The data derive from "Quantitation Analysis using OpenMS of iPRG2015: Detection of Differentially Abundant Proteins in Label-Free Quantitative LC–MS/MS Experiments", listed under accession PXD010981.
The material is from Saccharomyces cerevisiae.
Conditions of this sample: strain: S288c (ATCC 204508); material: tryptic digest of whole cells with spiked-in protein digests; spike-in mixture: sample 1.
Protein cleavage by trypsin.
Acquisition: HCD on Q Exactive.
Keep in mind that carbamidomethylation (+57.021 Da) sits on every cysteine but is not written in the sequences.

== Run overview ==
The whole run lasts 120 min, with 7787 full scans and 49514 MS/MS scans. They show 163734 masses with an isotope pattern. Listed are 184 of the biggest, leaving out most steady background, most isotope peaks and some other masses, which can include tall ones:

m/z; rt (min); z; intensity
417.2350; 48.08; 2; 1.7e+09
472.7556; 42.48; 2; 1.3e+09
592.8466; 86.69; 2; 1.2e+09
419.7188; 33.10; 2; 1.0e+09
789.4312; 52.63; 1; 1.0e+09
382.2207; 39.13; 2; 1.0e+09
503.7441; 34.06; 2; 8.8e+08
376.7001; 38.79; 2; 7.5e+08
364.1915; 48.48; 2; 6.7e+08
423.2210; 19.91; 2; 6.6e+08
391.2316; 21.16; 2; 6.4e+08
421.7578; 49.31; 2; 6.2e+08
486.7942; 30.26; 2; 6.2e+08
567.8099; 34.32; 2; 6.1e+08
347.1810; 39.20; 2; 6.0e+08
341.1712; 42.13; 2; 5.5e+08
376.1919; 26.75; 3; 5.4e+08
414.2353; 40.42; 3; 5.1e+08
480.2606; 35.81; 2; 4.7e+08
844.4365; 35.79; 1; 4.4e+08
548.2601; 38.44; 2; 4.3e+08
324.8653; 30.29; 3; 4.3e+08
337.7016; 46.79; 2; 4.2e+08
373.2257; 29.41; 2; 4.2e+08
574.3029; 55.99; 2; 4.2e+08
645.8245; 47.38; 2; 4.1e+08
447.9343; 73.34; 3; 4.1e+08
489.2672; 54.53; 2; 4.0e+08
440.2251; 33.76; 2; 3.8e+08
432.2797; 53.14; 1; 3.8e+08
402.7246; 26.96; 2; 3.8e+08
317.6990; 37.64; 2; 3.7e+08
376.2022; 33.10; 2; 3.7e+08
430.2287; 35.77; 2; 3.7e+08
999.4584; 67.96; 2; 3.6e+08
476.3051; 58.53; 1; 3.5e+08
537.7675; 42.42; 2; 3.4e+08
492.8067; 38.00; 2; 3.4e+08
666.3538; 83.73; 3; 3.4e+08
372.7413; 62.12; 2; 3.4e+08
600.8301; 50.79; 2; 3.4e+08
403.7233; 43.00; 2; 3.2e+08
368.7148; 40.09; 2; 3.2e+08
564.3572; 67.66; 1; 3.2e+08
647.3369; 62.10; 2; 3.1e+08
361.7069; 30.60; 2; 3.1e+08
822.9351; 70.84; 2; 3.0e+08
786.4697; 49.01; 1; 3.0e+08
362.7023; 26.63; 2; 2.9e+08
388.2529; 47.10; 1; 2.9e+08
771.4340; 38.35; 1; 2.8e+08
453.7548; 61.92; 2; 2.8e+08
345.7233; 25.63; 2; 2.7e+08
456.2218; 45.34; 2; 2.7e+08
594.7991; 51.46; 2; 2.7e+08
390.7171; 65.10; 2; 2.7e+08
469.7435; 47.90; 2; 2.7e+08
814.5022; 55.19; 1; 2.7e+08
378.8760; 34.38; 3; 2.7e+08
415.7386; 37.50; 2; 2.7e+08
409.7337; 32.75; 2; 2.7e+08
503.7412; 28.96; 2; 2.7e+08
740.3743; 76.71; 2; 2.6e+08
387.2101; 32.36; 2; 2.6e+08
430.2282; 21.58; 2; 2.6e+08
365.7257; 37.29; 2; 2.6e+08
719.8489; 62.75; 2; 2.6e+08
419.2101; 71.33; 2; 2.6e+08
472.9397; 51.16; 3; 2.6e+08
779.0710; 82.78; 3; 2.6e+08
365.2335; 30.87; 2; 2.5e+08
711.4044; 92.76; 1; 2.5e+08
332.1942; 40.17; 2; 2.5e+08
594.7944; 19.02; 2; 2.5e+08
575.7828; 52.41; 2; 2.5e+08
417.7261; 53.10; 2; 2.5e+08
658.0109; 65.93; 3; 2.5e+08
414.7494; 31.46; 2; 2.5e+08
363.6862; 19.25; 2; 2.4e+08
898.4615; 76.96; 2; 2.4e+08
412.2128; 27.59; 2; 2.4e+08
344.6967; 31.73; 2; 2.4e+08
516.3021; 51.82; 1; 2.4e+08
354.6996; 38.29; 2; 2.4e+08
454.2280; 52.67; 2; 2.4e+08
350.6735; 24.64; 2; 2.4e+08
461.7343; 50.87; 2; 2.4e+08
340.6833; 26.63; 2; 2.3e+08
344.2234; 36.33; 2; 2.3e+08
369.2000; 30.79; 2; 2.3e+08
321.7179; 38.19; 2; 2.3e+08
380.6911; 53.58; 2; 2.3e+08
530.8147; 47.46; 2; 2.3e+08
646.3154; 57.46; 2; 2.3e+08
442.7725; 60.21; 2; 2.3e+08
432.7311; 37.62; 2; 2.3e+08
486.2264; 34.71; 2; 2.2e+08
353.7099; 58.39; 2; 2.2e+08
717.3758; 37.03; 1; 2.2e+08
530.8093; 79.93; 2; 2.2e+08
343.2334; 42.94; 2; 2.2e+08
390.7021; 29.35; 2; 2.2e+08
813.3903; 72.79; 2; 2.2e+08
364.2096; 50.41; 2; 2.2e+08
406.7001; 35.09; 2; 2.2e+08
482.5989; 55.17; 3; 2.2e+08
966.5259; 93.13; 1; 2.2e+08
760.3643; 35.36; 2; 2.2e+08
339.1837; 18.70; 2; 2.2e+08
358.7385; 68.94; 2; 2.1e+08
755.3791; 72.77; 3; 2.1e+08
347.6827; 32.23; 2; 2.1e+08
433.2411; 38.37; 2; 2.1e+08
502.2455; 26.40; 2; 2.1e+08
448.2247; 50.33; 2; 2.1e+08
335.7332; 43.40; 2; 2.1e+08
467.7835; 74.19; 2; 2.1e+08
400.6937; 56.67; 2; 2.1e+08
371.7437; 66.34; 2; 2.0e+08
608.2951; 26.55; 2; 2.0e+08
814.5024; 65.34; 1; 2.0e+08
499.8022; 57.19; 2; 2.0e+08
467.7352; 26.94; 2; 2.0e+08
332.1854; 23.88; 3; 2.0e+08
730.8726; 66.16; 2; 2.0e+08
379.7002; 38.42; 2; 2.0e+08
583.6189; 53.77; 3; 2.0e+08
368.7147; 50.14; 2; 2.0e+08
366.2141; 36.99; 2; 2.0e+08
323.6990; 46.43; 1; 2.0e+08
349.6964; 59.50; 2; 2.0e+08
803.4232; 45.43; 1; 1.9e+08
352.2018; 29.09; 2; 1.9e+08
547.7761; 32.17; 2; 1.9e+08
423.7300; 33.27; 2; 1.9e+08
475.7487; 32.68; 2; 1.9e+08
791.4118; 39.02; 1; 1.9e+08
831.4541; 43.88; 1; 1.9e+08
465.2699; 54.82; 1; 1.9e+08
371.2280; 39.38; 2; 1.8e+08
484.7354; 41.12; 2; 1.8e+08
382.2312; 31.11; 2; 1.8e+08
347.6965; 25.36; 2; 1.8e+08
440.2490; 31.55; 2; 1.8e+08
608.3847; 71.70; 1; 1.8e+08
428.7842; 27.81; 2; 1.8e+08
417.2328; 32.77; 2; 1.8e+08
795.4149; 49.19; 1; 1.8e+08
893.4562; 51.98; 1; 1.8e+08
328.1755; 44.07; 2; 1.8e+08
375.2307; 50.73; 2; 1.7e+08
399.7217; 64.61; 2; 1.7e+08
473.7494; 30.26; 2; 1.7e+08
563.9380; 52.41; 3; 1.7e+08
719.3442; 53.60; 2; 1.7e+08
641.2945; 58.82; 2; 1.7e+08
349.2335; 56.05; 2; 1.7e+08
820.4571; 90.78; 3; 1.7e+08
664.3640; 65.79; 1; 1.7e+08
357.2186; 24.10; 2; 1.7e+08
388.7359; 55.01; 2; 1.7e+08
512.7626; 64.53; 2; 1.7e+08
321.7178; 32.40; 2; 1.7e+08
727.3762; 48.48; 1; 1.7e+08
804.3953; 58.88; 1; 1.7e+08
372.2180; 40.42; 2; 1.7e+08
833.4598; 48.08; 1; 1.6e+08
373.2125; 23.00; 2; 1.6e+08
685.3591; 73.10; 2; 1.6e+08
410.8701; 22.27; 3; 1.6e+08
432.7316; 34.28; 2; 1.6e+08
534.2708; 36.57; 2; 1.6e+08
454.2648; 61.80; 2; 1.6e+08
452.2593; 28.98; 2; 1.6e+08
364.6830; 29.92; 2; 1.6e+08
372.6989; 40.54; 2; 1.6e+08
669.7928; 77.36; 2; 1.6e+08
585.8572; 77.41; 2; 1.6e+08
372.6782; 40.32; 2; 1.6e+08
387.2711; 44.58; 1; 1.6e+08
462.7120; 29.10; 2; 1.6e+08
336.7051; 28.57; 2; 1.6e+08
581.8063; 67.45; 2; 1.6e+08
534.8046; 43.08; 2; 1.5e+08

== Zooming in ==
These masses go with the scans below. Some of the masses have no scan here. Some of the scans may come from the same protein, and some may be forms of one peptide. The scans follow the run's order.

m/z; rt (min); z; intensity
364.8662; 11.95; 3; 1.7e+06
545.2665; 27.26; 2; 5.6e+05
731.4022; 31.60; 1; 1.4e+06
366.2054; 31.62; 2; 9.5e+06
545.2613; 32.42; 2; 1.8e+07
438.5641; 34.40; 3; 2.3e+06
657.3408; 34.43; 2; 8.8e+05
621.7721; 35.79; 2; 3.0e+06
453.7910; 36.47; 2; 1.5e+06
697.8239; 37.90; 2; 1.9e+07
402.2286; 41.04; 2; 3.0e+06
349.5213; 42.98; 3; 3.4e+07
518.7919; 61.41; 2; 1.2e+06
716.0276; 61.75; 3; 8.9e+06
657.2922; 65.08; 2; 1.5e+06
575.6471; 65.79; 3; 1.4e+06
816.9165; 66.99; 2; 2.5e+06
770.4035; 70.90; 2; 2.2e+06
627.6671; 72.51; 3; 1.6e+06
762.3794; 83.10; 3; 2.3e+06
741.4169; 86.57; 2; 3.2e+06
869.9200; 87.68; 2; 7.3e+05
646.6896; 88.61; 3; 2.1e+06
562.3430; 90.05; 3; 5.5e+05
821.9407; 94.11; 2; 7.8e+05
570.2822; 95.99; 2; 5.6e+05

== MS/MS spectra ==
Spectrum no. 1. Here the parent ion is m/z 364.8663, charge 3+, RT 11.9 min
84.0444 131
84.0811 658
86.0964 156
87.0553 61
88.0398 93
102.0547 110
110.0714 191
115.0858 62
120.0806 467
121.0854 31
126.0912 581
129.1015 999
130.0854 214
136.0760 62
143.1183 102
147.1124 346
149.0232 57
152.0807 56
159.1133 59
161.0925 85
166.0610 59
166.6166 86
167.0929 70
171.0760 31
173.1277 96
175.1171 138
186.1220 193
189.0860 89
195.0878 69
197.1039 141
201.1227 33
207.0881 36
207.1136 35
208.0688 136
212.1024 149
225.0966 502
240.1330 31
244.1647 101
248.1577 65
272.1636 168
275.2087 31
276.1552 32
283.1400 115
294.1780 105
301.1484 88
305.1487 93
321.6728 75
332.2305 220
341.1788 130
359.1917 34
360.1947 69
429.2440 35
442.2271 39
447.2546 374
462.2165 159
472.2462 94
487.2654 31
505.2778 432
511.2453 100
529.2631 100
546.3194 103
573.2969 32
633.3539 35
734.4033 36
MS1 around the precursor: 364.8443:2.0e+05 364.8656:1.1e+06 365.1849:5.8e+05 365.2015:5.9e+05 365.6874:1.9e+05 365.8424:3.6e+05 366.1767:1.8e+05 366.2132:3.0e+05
Matches:
1. K[Acetyl]TSTSVDGKK	likely, 75%
2. [Acetyl]-KTSTSVDGKK	unlikely, 10%
3. another sequence or form	unlikely, 15%
Fragment ions for the leading candidate:
84.0811	imm K-NH3
88.0398	imm D
126.0912	imm K(ac)-NH3
129.1015	y1-H2O
130.0854	y1-NH3
143.1183	a1
147.1124	y1
166.6166	y3²⁺
244.1647	a2
272.1636	b2
275.2087	y2
301.1484	int DGK
332.2305	y3
341.1788	b3-H2O
359.1917	b3
429.2440	y4-H2O
442.2271	b4-H2O
447.2546	y4
529.2631	b5-H2O
546.3194	y5
633.3539	y6
734.4033	y7

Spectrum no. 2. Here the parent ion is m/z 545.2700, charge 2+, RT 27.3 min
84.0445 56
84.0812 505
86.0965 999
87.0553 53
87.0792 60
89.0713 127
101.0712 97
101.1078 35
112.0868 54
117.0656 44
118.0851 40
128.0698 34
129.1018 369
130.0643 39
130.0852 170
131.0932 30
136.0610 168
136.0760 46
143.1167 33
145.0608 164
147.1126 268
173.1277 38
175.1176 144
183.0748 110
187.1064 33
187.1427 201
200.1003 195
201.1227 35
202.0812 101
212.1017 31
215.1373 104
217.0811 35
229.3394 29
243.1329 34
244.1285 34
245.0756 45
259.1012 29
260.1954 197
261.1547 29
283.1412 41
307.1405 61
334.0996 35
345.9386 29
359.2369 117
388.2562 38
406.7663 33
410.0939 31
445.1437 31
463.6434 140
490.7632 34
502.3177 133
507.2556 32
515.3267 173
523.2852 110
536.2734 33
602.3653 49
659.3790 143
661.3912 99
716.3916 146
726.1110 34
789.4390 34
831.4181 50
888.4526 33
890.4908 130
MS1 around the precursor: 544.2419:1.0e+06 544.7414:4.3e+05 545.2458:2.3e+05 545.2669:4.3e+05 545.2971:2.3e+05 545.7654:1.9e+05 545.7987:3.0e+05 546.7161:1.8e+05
Matches:
1. SGGGN[Deamidated]GGSGVAIR	probable, 90%
Fragment ions:
86.0965	imm L/I
112.0868	imm R-NH3
117.0656	a2
145.0608	b2
175.1176	y1
202.0812	b3
244.1285	int SGV
259.1012	b4
359.2369	y3
515.3267	y5
602.3653	y6
659.3790	y7
716.3916	y8
831.4181	y9
888.4526	y10

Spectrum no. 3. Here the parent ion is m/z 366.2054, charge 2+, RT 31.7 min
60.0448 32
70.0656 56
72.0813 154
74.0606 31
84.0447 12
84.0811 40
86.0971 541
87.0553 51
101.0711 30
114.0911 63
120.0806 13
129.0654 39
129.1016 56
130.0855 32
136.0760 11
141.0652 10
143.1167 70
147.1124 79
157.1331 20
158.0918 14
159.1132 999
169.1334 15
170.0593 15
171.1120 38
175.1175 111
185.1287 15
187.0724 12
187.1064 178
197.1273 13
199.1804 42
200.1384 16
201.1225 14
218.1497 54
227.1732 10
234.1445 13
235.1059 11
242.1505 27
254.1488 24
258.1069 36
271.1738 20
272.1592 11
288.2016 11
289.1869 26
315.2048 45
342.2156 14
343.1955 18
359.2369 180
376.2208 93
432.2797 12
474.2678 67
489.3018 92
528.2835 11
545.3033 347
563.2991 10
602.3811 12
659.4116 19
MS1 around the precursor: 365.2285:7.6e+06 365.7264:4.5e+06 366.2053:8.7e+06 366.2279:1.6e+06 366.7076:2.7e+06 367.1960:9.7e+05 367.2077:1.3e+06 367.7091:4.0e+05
Matches:
1. SVADAIR	confident, 99%
Fragment ions:
60.0448	a1
72.0813	imm V
86.0971	imm L/I
143.1167	int VA-CO
157.1331	int AI-CO
158.0918	y1-NH3
159.1132	a2
171.1120	int VA
175.1175	y1
185.1287	int AI
187.1064	b2
258.1069	int ADA
271.1738	y2-NH3
288.2016	y2
342.2156	y3-NH3
359.2369	y3
474.2678	y4
528.2835	y5-NH3
545.3033	y5

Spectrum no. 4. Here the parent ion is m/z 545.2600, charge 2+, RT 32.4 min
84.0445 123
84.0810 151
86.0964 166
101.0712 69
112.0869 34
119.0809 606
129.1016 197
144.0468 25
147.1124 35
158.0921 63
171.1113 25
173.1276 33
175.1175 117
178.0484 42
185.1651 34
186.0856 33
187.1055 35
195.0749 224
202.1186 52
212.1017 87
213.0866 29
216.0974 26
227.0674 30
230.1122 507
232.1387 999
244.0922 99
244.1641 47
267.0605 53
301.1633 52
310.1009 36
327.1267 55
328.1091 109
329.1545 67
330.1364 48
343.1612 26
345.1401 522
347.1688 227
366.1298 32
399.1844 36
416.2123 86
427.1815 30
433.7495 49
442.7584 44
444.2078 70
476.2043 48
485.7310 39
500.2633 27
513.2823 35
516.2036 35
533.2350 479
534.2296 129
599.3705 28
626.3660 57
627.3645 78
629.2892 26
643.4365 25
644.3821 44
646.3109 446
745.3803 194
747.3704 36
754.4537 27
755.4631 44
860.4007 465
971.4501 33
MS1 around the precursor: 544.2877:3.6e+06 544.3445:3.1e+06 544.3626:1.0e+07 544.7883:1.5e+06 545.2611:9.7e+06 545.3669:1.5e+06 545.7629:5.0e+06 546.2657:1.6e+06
Matches: no peptide assigned

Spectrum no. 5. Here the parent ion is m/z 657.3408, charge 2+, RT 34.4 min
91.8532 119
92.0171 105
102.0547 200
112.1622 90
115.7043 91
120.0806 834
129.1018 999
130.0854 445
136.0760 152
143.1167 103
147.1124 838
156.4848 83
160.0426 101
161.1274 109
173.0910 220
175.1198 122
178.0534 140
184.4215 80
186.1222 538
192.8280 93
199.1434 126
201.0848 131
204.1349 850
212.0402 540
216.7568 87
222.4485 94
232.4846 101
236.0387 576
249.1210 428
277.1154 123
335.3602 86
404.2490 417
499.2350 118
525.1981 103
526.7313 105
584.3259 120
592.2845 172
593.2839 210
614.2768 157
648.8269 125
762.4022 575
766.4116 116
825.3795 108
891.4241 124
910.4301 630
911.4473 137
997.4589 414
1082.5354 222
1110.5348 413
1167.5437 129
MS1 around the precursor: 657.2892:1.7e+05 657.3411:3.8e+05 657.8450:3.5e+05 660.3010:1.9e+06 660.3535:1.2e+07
Matches:
1. AENLRNPDSLGK	confident, 99%
Fragment ions:
102.0547	imm E
129.1018	y1-H2O
130.0854	y1-NH3
147.1124	y1
173.0910	a2
186.1222	y2-H2O
201.0848	b2
204.1349	y2
404.2490	y4
499.2350	b9²⁺
584.3259	b5
648.8269	parent-NH3²⁺
910.4301	b8
997.4589	b9
1110.5348	b10

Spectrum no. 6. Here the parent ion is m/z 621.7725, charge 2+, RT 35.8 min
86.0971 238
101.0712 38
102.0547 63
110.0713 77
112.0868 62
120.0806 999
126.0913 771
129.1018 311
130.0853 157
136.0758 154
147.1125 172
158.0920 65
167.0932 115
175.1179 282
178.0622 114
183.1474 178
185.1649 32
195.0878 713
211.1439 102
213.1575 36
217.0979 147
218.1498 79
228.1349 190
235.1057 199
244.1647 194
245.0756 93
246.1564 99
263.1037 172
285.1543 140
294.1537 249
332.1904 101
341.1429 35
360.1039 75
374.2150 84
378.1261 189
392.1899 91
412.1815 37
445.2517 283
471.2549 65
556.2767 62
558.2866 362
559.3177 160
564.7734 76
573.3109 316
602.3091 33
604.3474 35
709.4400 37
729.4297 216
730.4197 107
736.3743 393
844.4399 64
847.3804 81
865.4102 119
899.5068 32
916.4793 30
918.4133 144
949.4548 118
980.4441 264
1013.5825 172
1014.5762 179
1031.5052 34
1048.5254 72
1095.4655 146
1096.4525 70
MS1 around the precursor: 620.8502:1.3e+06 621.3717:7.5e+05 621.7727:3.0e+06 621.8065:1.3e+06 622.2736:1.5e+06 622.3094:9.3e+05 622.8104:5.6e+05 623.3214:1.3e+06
Matches:
1. FDDEYQAQAR	confident, 99%
Fragment ions:
101.0712	imm Q
102.0547	imm E
112.0868	imm R-NH3
120.0806	imm F
136.0758	imm Y
158.0920	y1-NH3
175.1179	y1
235.1057	a2
246.1564	y2
263.1037	b2
360.1039	int DDE
374.2150	y3
378.1261	b3
445.2517	y4
573.3109	y5
736.3743	y6
865.4102	y7
980.4441	y8
1095.4655	y9

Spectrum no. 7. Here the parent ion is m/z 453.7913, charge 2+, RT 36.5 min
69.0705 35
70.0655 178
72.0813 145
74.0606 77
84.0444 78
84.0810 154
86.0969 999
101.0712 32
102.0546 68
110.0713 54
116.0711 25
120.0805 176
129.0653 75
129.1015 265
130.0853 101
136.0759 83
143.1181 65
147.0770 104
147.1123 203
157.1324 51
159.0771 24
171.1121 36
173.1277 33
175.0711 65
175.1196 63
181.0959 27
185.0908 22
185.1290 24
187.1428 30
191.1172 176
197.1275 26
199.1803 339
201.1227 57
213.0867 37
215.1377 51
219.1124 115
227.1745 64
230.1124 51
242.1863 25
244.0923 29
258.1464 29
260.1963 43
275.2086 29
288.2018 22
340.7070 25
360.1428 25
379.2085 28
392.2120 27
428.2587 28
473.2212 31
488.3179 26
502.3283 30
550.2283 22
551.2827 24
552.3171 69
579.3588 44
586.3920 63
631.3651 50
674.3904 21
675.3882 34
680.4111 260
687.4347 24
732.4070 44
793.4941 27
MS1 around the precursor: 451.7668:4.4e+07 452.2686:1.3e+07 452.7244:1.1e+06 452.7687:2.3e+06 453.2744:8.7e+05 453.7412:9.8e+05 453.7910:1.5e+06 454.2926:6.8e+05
Matches:
1. IITYIRK	unlikely, 35%
2. another sequence or form	likely, 65%
Fragment ions:
74.0606	imm T
84.0810	imm K-NH3
86.0969	imm L/I
129.1015	y1-H2O
130.0853	y1-NH3
136.0759	imm Y
147.1123	y1
187.1428	int IT-CO
197.1275	int IT-H2O
199.1803	a2
215.1377	int IT
227.1745	b2
340.7070	y5²⁺
579.3588	y4
680.4111	y5
793.4941	y6

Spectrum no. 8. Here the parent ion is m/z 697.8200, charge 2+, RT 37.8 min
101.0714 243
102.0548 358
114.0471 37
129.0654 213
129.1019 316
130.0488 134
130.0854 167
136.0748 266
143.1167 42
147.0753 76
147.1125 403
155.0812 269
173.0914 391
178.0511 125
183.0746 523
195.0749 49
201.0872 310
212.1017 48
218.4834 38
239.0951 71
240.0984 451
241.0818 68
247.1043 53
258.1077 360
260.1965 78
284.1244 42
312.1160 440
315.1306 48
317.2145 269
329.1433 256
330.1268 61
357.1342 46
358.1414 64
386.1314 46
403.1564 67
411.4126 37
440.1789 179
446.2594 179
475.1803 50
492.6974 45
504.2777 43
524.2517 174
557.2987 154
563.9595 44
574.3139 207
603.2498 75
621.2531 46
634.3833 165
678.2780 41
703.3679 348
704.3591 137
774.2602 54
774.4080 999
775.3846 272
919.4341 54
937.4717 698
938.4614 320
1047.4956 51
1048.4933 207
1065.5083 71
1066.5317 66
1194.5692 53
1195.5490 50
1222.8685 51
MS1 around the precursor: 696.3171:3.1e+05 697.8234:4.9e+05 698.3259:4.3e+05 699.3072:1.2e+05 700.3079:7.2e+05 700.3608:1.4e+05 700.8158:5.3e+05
Matches:
1. EAEQYAEQEGIK	probable, 90%
Fragment ions:
101.0714	imm Q
102.0548	a1
129.1019	y1-H2O
130.0854	y1-NH3
136.0748	imm Y
147.1125	y1
173.0914	a2
183.0746	b2-H2O
201.0872	b2
240.0984	int EQ-H2O
258.1077	int EQ
260.1965	y2
312.1160	b3-H2O
315.1306	int QEG
317.2145	y3
329.1433	int AEQ
330.1268	b3
440.1789	b4-H2O
446.2594	y4
524.2517	y9-H2O²⁺
557.2987	y5-NH3
574.3139	y5
603.2498	b5-H2O
621.2531	b5
703.3679	y6
774.4080	y7
919.4341	y8-H2O
937.4717	y8
1047.4956	y9-H2O
1048.4933	y9-NH3
1065.5083	y9
1194.5692	y10

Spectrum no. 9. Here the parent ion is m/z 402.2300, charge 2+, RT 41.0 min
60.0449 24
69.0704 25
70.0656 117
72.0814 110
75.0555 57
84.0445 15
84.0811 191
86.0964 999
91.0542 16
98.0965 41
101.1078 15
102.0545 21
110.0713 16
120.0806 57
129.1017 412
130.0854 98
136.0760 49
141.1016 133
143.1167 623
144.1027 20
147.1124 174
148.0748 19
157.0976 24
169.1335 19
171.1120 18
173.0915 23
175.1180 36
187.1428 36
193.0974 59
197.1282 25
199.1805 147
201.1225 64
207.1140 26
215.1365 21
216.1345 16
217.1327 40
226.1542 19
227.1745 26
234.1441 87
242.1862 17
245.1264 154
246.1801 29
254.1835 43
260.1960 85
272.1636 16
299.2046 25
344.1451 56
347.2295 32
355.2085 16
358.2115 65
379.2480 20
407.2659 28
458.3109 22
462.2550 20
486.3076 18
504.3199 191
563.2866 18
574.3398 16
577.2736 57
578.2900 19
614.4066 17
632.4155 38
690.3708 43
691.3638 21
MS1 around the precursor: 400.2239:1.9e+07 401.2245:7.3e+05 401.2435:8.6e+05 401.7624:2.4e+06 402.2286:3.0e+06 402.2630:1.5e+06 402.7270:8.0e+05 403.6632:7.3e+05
Matches:
1. ILDDISK	confident, 98%
Fragment ions:
60.0449	imm S
84.0811	imm K-NH3
86.0964	imm L/I
101.1078	imm K
129.1017	y1-H2O
130.0854	y1-NH3
147.1124	y1
199.1805	a2
216.1345	y2-H2O
227.1745	b2
234.1441	y2
344.1451	int LDD
347.2295	y3
462.2550	y4
690.3708	y6

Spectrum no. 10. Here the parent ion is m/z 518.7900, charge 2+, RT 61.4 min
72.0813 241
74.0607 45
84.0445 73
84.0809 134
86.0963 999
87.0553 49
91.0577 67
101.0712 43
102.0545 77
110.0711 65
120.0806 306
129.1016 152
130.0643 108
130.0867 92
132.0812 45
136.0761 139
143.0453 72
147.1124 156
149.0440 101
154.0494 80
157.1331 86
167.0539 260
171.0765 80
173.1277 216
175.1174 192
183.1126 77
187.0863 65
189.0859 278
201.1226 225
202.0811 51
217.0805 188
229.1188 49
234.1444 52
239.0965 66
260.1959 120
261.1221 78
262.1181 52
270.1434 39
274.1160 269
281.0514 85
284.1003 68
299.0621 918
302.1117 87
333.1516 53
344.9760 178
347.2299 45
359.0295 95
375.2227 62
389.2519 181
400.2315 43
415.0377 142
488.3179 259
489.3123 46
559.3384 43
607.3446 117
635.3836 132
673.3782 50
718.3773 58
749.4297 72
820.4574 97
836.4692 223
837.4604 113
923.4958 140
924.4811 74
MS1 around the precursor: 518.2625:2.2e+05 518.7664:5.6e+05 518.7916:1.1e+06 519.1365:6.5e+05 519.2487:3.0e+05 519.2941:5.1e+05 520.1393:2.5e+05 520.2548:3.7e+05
Matches:
1. LSSNFVTIR	confident, 99%
Fragment ions:
72.0813	imm V
74.0607	imm T
86.0963	imm L/I
87.0553	imm N
120.0806	imm F
173.1277	a2
175.1174	y1
183.1126	b2-H2O
201.1226	b2
270.1434	b3-H2O
375.2227	y6²⁺
389.2519	y3
488.3179	y4
635.3836	y5
749.4297	y6
836.4692	y7
923.4958	y8

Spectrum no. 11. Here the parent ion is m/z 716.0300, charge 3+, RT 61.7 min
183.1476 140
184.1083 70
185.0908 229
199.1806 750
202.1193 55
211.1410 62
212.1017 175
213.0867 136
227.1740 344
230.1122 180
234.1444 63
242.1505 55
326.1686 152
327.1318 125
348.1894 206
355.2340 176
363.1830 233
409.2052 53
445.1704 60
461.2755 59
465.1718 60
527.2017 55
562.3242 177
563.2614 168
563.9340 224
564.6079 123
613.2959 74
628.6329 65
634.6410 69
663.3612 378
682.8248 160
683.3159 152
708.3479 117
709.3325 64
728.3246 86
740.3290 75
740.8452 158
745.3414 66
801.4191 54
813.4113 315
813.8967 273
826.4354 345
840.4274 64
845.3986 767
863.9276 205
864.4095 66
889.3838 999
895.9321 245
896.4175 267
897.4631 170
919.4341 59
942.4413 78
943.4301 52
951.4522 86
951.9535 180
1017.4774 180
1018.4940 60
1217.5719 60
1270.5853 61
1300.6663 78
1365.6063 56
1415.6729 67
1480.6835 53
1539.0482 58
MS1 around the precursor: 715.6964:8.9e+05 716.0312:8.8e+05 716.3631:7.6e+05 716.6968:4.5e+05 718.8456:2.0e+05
Matches: none found

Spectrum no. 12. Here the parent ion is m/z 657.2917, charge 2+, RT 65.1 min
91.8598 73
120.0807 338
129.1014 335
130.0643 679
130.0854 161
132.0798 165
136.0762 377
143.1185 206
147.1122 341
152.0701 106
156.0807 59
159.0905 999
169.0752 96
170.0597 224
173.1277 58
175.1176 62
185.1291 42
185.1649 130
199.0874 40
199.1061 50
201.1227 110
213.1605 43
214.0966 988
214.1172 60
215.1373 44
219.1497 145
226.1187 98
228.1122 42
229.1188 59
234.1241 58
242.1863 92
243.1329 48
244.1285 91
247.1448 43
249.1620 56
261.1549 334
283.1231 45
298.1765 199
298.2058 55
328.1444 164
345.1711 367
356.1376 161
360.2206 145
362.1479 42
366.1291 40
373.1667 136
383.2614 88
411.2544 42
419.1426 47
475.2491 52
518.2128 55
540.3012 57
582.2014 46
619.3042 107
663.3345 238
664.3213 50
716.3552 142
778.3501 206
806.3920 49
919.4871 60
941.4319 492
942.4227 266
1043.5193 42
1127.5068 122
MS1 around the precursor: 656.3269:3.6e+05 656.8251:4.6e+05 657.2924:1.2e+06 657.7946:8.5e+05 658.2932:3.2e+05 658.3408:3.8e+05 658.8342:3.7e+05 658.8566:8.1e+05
Matches:
1. WWYDSTDVNK	confident, 99%
Fragment ions:
129.1014	y1-H2O
130.0854	y1-NH3
136.0762	imm Y
147.1122	y1
159.0905	imm W
244.1285	y2-NH3
261.1549	y2
345.1711	a2
360.2206	y3
366.1291	int YDS
373.1667	b2
419.1426	int DSTD
475.2491	y4
518.2128	b3-H2O
663.3345	y6
778.3501	y7
941.4319	y8
1127.5068	y9

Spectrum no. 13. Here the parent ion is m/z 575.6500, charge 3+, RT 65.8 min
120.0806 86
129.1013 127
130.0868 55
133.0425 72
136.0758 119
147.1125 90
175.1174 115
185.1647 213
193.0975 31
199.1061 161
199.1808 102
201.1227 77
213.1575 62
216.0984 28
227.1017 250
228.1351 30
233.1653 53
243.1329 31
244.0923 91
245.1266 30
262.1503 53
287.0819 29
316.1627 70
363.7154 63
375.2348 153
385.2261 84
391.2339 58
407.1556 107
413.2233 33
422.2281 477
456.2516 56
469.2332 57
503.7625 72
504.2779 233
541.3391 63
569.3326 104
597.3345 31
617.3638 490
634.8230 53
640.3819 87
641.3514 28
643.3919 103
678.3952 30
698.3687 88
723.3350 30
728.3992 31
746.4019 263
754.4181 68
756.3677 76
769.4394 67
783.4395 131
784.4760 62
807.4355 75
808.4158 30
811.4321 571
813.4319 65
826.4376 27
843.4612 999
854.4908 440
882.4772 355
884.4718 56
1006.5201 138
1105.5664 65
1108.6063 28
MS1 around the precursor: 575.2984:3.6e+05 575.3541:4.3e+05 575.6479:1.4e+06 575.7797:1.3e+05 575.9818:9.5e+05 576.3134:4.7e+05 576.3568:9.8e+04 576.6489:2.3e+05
Matches:
1. ERGLIAGGGAPEIEISR	probable, 90%
Fragment ions:
175.1174	y1
199.1061	int PE-CO
201.1227	int IS
227.1017	int PE
243.1329	int EI
245.1266	y2-NH3
262.1503	y2
375.2348	y3
413.2233	y7-H2O²⁺
422.2281	y7²⁺
456.2516	b4
504.2779	y4
569.3326	b5
617.3638	y5
640.3819	b6
728.3992	y6-H2O
746.4019	y6
754.4181	b8
783.4395	a9
811.4321	b9
826.4376	y7-NH3
843.4612	y7
882.4772	b10

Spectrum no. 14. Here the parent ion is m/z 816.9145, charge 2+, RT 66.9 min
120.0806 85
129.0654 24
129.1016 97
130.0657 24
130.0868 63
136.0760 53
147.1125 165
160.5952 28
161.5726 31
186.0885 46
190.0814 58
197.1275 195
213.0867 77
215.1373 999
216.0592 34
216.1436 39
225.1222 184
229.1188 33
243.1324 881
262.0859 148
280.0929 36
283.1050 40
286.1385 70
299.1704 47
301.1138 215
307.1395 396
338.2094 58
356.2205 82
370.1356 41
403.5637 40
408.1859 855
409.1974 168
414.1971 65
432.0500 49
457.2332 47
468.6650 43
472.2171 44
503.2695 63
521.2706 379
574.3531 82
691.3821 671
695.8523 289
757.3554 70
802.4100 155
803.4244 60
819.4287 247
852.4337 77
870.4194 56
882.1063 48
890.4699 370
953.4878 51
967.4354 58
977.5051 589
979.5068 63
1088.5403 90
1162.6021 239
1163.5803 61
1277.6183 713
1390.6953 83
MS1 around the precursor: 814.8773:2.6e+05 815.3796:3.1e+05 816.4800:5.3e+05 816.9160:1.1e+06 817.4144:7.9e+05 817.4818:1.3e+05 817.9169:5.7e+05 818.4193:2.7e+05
Matches: not identified

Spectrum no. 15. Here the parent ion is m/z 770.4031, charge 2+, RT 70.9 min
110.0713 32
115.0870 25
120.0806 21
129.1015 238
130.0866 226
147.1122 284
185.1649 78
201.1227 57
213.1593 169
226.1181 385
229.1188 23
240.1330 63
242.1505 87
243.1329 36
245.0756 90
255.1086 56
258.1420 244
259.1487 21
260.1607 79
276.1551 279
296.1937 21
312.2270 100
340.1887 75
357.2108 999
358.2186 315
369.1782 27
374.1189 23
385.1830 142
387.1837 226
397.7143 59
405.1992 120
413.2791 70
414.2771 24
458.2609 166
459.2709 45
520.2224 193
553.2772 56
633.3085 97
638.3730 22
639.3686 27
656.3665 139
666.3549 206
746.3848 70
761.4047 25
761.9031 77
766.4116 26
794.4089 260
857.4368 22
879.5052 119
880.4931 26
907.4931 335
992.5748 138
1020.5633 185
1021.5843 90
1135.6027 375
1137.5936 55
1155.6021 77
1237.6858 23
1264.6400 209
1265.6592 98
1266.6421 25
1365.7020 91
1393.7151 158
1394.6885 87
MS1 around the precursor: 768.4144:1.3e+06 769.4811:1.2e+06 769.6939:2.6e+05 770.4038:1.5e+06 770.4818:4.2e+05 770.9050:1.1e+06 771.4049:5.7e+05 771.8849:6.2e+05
Matches:
1. [Acetyl]-ADRPAIQLIDEEK	confident, 99%
Fragment ions:
129.1015	y1-H2O
130.0866	y1-NH3
147.1122	y1
201.1227	int ID-CO
229.1188	int ID
242.1505	int IQ
245.0756	int DE
258.1420	y2-H2O
276.1551	y2
374.1189	int DEE
385.1830	b3
387.1837	y3-H2O
397.7143	b7²⁺
405.1992	y3
520.2224	y4
553.2772	b5
633.3085	y5
656.3665	y11²⁺
666.3549	b6
746.3848	y6
761.4047	parent-H2O²⁺
761.9031	parent-NH3²⁺
794.4089	b7
857.4368	y7-NH3
879.5052	a8
907.4931	b8
1020.5633	b9
1135.6027	b10
1137.5936	y10-H2O
1264.6400	b11
1365.7020	a12
1393.7151	b12

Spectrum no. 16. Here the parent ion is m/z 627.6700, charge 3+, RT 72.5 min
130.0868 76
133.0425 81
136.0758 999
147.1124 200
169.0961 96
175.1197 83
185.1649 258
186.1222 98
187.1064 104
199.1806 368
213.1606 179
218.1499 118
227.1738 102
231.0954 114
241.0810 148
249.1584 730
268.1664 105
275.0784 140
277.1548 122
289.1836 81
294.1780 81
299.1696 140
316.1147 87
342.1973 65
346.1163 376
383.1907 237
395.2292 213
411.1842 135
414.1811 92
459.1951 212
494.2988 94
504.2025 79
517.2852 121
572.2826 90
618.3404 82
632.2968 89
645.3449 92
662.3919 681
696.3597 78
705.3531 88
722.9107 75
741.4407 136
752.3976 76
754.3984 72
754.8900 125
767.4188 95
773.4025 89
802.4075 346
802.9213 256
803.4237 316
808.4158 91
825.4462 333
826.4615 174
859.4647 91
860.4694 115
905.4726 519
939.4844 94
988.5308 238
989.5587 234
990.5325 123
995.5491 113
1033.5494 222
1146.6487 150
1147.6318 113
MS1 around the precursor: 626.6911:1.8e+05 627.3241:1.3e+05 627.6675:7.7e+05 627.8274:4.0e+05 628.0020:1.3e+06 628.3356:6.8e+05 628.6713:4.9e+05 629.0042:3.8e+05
Matches:
1. YLCNALIKPYNEIAAK	confident, 99%
Fragment ions:
130.0868	y1-NH3
133.0425	imm C(cam)
136.0758	imm Y
147.1124	y1
218.1499	y2
249.1584	a2
277.1548	b2
289.1836	y3
299.1696	int NAL
346.1163	int CNA
517.2852	y9²⁺
645.3449	y6
722.9107	y13²⁺
802.9213	y14²⁺
803.4237	y14²⁺+i
808.4158	y7
859.4647	y15²⁺
905.4726	y8
1033.5494	y9
1146.6487	y10

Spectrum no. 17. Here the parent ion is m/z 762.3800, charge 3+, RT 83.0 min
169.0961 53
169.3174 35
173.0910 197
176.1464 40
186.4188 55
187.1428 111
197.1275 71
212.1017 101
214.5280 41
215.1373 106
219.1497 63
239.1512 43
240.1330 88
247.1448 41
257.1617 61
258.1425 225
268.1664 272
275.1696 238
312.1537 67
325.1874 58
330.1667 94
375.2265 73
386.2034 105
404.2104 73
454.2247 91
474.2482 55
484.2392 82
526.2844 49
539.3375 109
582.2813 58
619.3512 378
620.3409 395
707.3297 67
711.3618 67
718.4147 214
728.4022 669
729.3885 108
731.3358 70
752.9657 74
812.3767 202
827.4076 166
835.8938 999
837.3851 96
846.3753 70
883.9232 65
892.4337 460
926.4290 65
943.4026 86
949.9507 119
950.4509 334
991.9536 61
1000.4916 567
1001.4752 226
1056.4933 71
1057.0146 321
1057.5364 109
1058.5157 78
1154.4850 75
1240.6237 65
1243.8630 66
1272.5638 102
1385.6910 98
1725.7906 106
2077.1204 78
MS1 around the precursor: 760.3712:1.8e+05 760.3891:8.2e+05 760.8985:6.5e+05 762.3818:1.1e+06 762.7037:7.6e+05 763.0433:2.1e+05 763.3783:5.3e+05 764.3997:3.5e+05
Matches:
1. ATLTDLPERWENMPNLEQK	probable, 90%
Fragment ions:
173.0910	b2
187.1428	int TL-CO
197.1275	int TL-H2O
212.1017	int PN
215.1373	int TL
258.1425	y2-NH3
268.1664	b3-H2O
275.1696	y2
312.1537	int LTD-H2O
325.1874	int PNL
330.1667	int LTD
386.2034	y3-H2O
404.2104	y3
454.2247	int PNLE
484.2392	b5-H2O
582.2813	int PNLEQ
711.3618	y6-NH3
835.8938	y13²⁺
883.9232	y14-NH3²⁺
892.4337	y14²⁺
949.9507	y15²⁺
991.9536	y16-NH3²⁺
1057.0146	y17²⁺

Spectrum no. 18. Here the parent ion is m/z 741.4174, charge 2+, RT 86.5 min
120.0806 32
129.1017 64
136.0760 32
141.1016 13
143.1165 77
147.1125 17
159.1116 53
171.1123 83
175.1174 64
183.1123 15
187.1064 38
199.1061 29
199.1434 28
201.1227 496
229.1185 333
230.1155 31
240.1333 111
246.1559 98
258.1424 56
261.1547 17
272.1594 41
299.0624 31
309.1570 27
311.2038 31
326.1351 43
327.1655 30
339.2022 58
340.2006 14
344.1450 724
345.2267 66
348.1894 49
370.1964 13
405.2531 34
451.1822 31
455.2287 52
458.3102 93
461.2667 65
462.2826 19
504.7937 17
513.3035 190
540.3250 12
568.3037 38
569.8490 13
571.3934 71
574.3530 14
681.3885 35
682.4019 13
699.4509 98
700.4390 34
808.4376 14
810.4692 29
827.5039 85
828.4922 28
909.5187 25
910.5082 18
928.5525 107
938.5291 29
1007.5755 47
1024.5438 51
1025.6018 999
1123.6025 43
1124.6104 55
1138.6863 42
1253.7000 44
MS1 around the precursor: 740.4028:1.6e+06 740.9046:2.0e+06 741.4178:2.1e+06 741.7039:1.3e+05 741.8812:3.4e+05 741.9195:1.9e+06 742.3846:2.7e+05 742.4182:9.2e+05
Matches:
1. DLDLPTQQILVAR	confident, 99%
Fragment ions:
143.1165	int VA-CO
171.1123	int VA
175.1174	y1
199.1061	int PT
201.1227	a2
229.1185	b2
246.1559	y2
309.1570	int PTQ-H2O
326.1351	b3-H2O
327.1655	int PTQ
344.1450	b3
345.2267	y3
458.3102	y4
504.7937	y9-NH3²⁺
513.3035	y9²⁺
568.3037	int PTQQI
569.8490	y10²⁺
571.3934	y5
681.3885	int PTQQIL
699.4509	y6
810.4692	y7-NH3
827.5039	y7
928.5525	y8
1024.5438	b9
1025.6018	y9
1138.6863	y10
1253.7000	y11

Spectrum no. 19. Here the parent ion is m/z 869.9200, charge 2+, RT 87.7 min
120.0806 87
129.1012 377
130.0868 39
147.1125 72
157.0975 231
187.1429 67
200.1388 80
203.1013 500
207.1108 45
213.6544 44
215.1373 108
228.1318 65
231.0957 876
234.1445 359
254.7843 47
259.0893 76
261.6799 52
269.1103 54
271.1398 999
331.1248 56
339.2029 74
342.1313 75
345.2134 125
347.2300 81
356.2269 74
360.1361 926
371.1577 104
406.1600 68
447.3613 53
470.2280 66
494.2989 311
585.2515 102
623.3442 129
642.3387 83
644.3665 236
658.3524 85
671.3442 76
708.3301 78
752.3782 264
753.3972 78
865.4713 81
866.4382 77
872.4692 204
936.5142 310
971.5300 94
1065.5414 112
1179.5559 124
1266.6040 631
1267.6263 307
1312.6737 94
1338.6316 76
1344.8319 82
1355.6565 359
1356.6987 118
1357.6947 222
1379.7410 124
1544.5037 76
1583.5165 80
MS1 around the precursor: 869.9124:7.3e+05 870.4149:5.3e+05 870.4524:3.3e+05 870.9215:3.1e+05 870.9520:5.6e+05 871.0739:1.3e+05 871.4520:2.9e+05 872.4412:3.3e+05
Matches:
1. TEEISNEALEEFISK	confident, 99%
Fragment ions:
120.0806	imm F
129.1012	y1-H2O
130.0868	y1-NH3
147.1125	y1
203.1013	a2
231.0957	b2
234.1445	y2
331.1248	int SNE
342.1313	b3-H2O
347.2300	y3
360.1361	b3
406.1600	int EEF
494.2989	y4
623.3442	y5
752.3782	y6
865.4713	y7
936.5142	y8
1065.5414	y9
1266.6040	y11

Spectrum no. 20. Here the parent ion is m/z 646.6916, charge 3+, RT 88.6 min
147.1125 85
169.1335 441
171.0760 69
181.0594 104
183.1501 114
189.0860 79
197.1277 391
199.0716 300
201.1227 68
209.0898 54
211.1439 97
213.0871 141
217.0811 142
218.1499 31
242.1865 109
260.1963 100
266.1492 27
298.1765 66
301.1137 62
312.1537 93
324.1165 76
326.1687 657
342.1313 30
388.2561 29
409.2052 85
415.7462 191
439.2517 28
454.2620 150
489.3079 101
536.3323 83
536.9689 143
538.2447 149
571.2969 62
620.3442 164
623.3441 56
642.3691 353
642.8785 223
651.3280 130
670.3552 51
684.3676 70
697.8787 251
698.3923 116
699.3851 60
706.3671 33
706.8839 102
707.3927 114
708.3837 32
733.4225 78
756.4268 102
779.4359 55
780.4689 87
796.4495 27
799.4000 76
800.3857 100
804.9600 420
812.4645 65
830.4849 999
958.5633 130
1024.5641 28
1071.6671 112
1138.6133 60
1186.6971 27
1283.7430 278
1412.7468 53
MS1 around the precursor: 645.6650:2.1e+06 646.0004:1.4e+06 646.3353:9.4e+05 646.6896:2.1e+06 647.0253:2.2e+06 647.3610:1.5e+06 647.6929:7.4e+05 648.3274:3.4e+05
Matches:
1. ESLPVEPDLKPIMTQLK	confident, 99%
Fragment ions:
147.1125	y1
169.1335	int PV-CO
183.1501	int LP-CO
189.0860	a2
197.1277	int PV
199.0716	b2-H2O
201.1227	int SL
211.1439	int LP
213.0871	int PD
217.0811	b2
242.1865	y2-H2O
260.1963	y2
298.1765	int SLP
312.1537	b3-H2O
324.1165	int EPD-H2O
326.1687	int PVE
342.1313	int EPD
388.2561	y3
409.2052	b4-H2O
415.7462	y7²⁺
439.2517	int LPVE
489.3079	y4
536.3323	y9²⁺
536.9689	y14³⁺
620.3442	y5
642.3691	y11²⁺
697.8787	y12-H2O²⁺
698.3923	y12-NH3²⁺
706.8839	y12²⁺
733.4225	y6
756.4268	y13²⁺
796.4495	y14-NH3²⁺
804.9600	y14²⁺
812.4645	y7-H2O
830.4849	y7
958.5633	y8
1071.6671	y9
1186.6971	y10
1283.7430	y11

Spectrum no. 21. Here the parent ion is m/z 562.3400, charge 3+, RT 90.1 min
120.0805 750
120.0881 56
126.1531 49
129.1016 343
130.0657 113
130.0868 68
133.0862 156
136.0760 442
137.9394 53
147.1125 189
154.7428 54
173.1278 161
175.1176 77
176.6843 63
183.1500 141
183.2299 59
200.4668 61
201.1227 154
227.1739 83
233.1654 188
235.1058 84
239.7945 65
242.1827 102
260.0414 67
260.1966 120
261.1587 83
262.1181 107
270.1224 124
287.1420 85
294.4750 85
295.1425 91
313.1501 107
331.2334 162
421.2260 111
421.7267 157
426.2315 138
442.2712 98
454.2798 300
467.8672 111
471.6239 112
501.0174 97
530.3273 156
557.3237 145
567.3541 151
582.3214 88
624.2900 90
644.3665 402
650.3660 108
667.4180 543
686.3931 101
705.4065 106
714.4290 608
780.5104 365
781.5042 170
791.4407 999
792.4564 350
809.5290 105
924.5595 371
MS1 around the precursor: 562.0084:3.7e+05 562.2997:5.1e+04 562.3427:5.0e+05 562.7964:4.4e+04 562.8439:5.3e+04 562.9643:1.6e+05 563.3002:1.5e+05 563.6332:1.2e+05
Matches: unidentified

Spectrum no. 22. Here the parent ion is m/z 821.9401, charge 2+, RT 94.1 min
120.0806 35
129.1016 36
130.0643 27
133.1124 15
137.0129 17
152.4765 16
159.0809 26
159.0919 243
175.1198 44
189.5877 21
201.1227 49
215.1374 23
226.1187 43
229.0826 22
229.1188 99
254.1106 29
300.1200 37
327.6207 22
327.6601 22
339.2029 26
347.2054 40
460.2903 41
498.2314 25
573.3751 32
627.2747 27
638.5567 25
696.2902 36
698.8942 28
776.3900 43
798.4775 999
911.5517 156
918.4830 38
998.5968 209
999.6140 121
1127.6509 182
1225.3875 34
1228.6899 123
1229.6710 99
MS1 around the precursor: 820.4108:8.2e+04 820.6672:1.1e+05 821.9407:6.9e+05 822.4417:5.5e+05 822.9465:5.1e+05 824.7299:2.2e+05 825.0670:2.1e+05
Matches:
1. VEWTESIPQIIATR	confident, 99%
Fragment ions:
159.0919	imm W
175.1198	y1
201.1227	a2
226.1187	int PQ
229.1188	b2
339.2029	int IPQ
347.2054	y3
460.2903	y4
498.2314	b4-H2O
573.3751	y5
627.2747	b5-H2O
698.8942	y12-H2O²⁺
798.4775	y7
998.5968	y9
1127.6509	y10
1228.6899	y11

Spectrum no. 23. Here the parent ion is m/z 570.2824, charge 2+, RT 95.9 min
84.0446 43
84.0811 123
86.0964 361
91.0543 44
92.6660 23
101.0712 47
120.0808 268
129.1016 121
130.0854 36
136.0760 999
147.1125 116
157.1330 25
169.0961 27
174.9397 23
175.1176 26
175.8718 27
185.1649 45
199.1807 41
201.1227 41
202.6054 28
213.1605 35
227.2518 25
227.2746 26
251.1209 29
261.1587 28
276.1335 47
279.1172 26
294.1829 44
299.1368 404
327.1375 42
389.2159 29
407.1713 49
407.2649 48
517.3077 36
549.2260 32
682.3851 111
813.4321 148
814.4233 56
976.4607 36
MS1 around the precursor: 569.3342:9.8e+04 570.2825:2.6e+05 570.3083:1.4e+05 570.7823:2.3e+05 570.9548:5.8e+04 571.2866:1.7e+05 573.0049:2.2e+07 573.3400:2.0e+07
Matches:
1. YYMFQLFK	confident, 99%
Fragment ions:
84.0446	imm Q-NH3
84.0811	imm K-NH3
86.0964	imm L/I
101.0712	imm Q
120.0808	imm F
129.1016	y1-H2O
130.0854	y1-NH3
136.0760	imm Y
147.1125	y1
251.1209	int MF-CO
261.1587	int LF
276.1335	int FQ
279.1172	int MF
294.1829	y2
299.1368	a2
327.1375	b2
389.2159	int FQL
407.1713	int MFQ
407.2649	y3
682.3851	y5
813.4321	y6

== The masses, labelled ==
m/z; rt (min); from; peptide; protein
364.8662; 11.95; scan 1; K[Acetyl]TSTSVDGKK (site uncertain); HTB2
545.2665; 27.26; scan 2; SGGGN[Deamidated]GGSGVAIR; MCM5
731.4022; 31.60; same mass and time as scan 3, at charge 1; SVADAIR; CCT4
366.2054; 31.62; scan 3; SVADAIR; CCT4
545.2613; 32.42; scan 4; not assigned; -
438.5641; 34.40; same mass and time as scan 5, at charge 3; AENLRNPDSLGK; TCB2
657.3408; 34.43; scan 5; AENLRNPDSLGK; TCB2
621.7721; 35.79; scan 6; FDDEYQAQAR; FUB1
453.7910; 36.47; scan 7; IITYIRK (only a guess); RVS167 (or a close relative), if the peptide is right
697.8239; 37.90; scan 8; EAEQYAEQEGIK; FUN12
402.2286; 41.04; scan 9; ILDDISK; PDS5
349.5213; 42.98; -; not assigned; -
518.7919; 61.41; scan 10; LSSNFVTIR; MCM5
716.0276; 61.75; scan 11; not assigned; -
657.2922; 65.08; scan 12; WWYDSTDVNK; TVP23
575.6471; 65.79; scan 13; ERGLIAGGGAPEIEISR; CCT4
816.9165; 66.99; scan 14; not assigned; -
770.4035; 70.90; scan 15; [Acetyl]-ADRPAIQLIDEEK; SEY1
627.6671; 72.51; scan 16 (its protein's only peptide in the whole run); YLCNALIKPYNEIAAK; YBR242W (rests on one peptide)
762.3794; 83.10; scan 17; ATLTDLPERWENMPNLEQK; COX5B
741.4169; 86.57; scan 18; DLDLPTQQILVAR; SEY1
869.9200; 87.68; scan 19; TEEISNEALEEFISK; SEY1
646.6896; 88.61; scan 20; ESLPVEPDLKPIMTQLK; FUB1
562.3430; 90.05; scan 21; not assigned; -
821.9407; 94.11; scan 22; VEWTESIPQIIATR; PDS5
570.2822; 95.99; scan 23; YYMFQLFK; RIM11

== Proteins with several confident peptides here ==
- Scans 2 and 10: 2 peptides of Minichromosome maintenance protein 5 (MCM5, P29496). These scans cover residues 312-324 and 622-630 of its 775 residues.
- Scans 3 and 13: 2 peptides of T-complex protein 1 subunit delta (CCT4, P39078). These scans cover residues 30-36 and 407-423 of its 528 residues.
- Scans 6 and 20: 2 peptides of Silencing boundary-establishment protein FUB1 (FUB1, P25659). These scans cover residues 101-117 and 129-138 of its 250 residues.
- Scans 9 and 22: 2 peptides of Sister chromatid cohesion protein PDS5 (PDS5, Q04264). These scans cover residues 339-352 and 671-677 of its 1277 residues.
- Scans 15, 18 and 19: 3 peptides of Protein SEY1 (SEY1, Q99287). These scans cover residues 2-14, 288-300 and 303-317 of its 776 residues.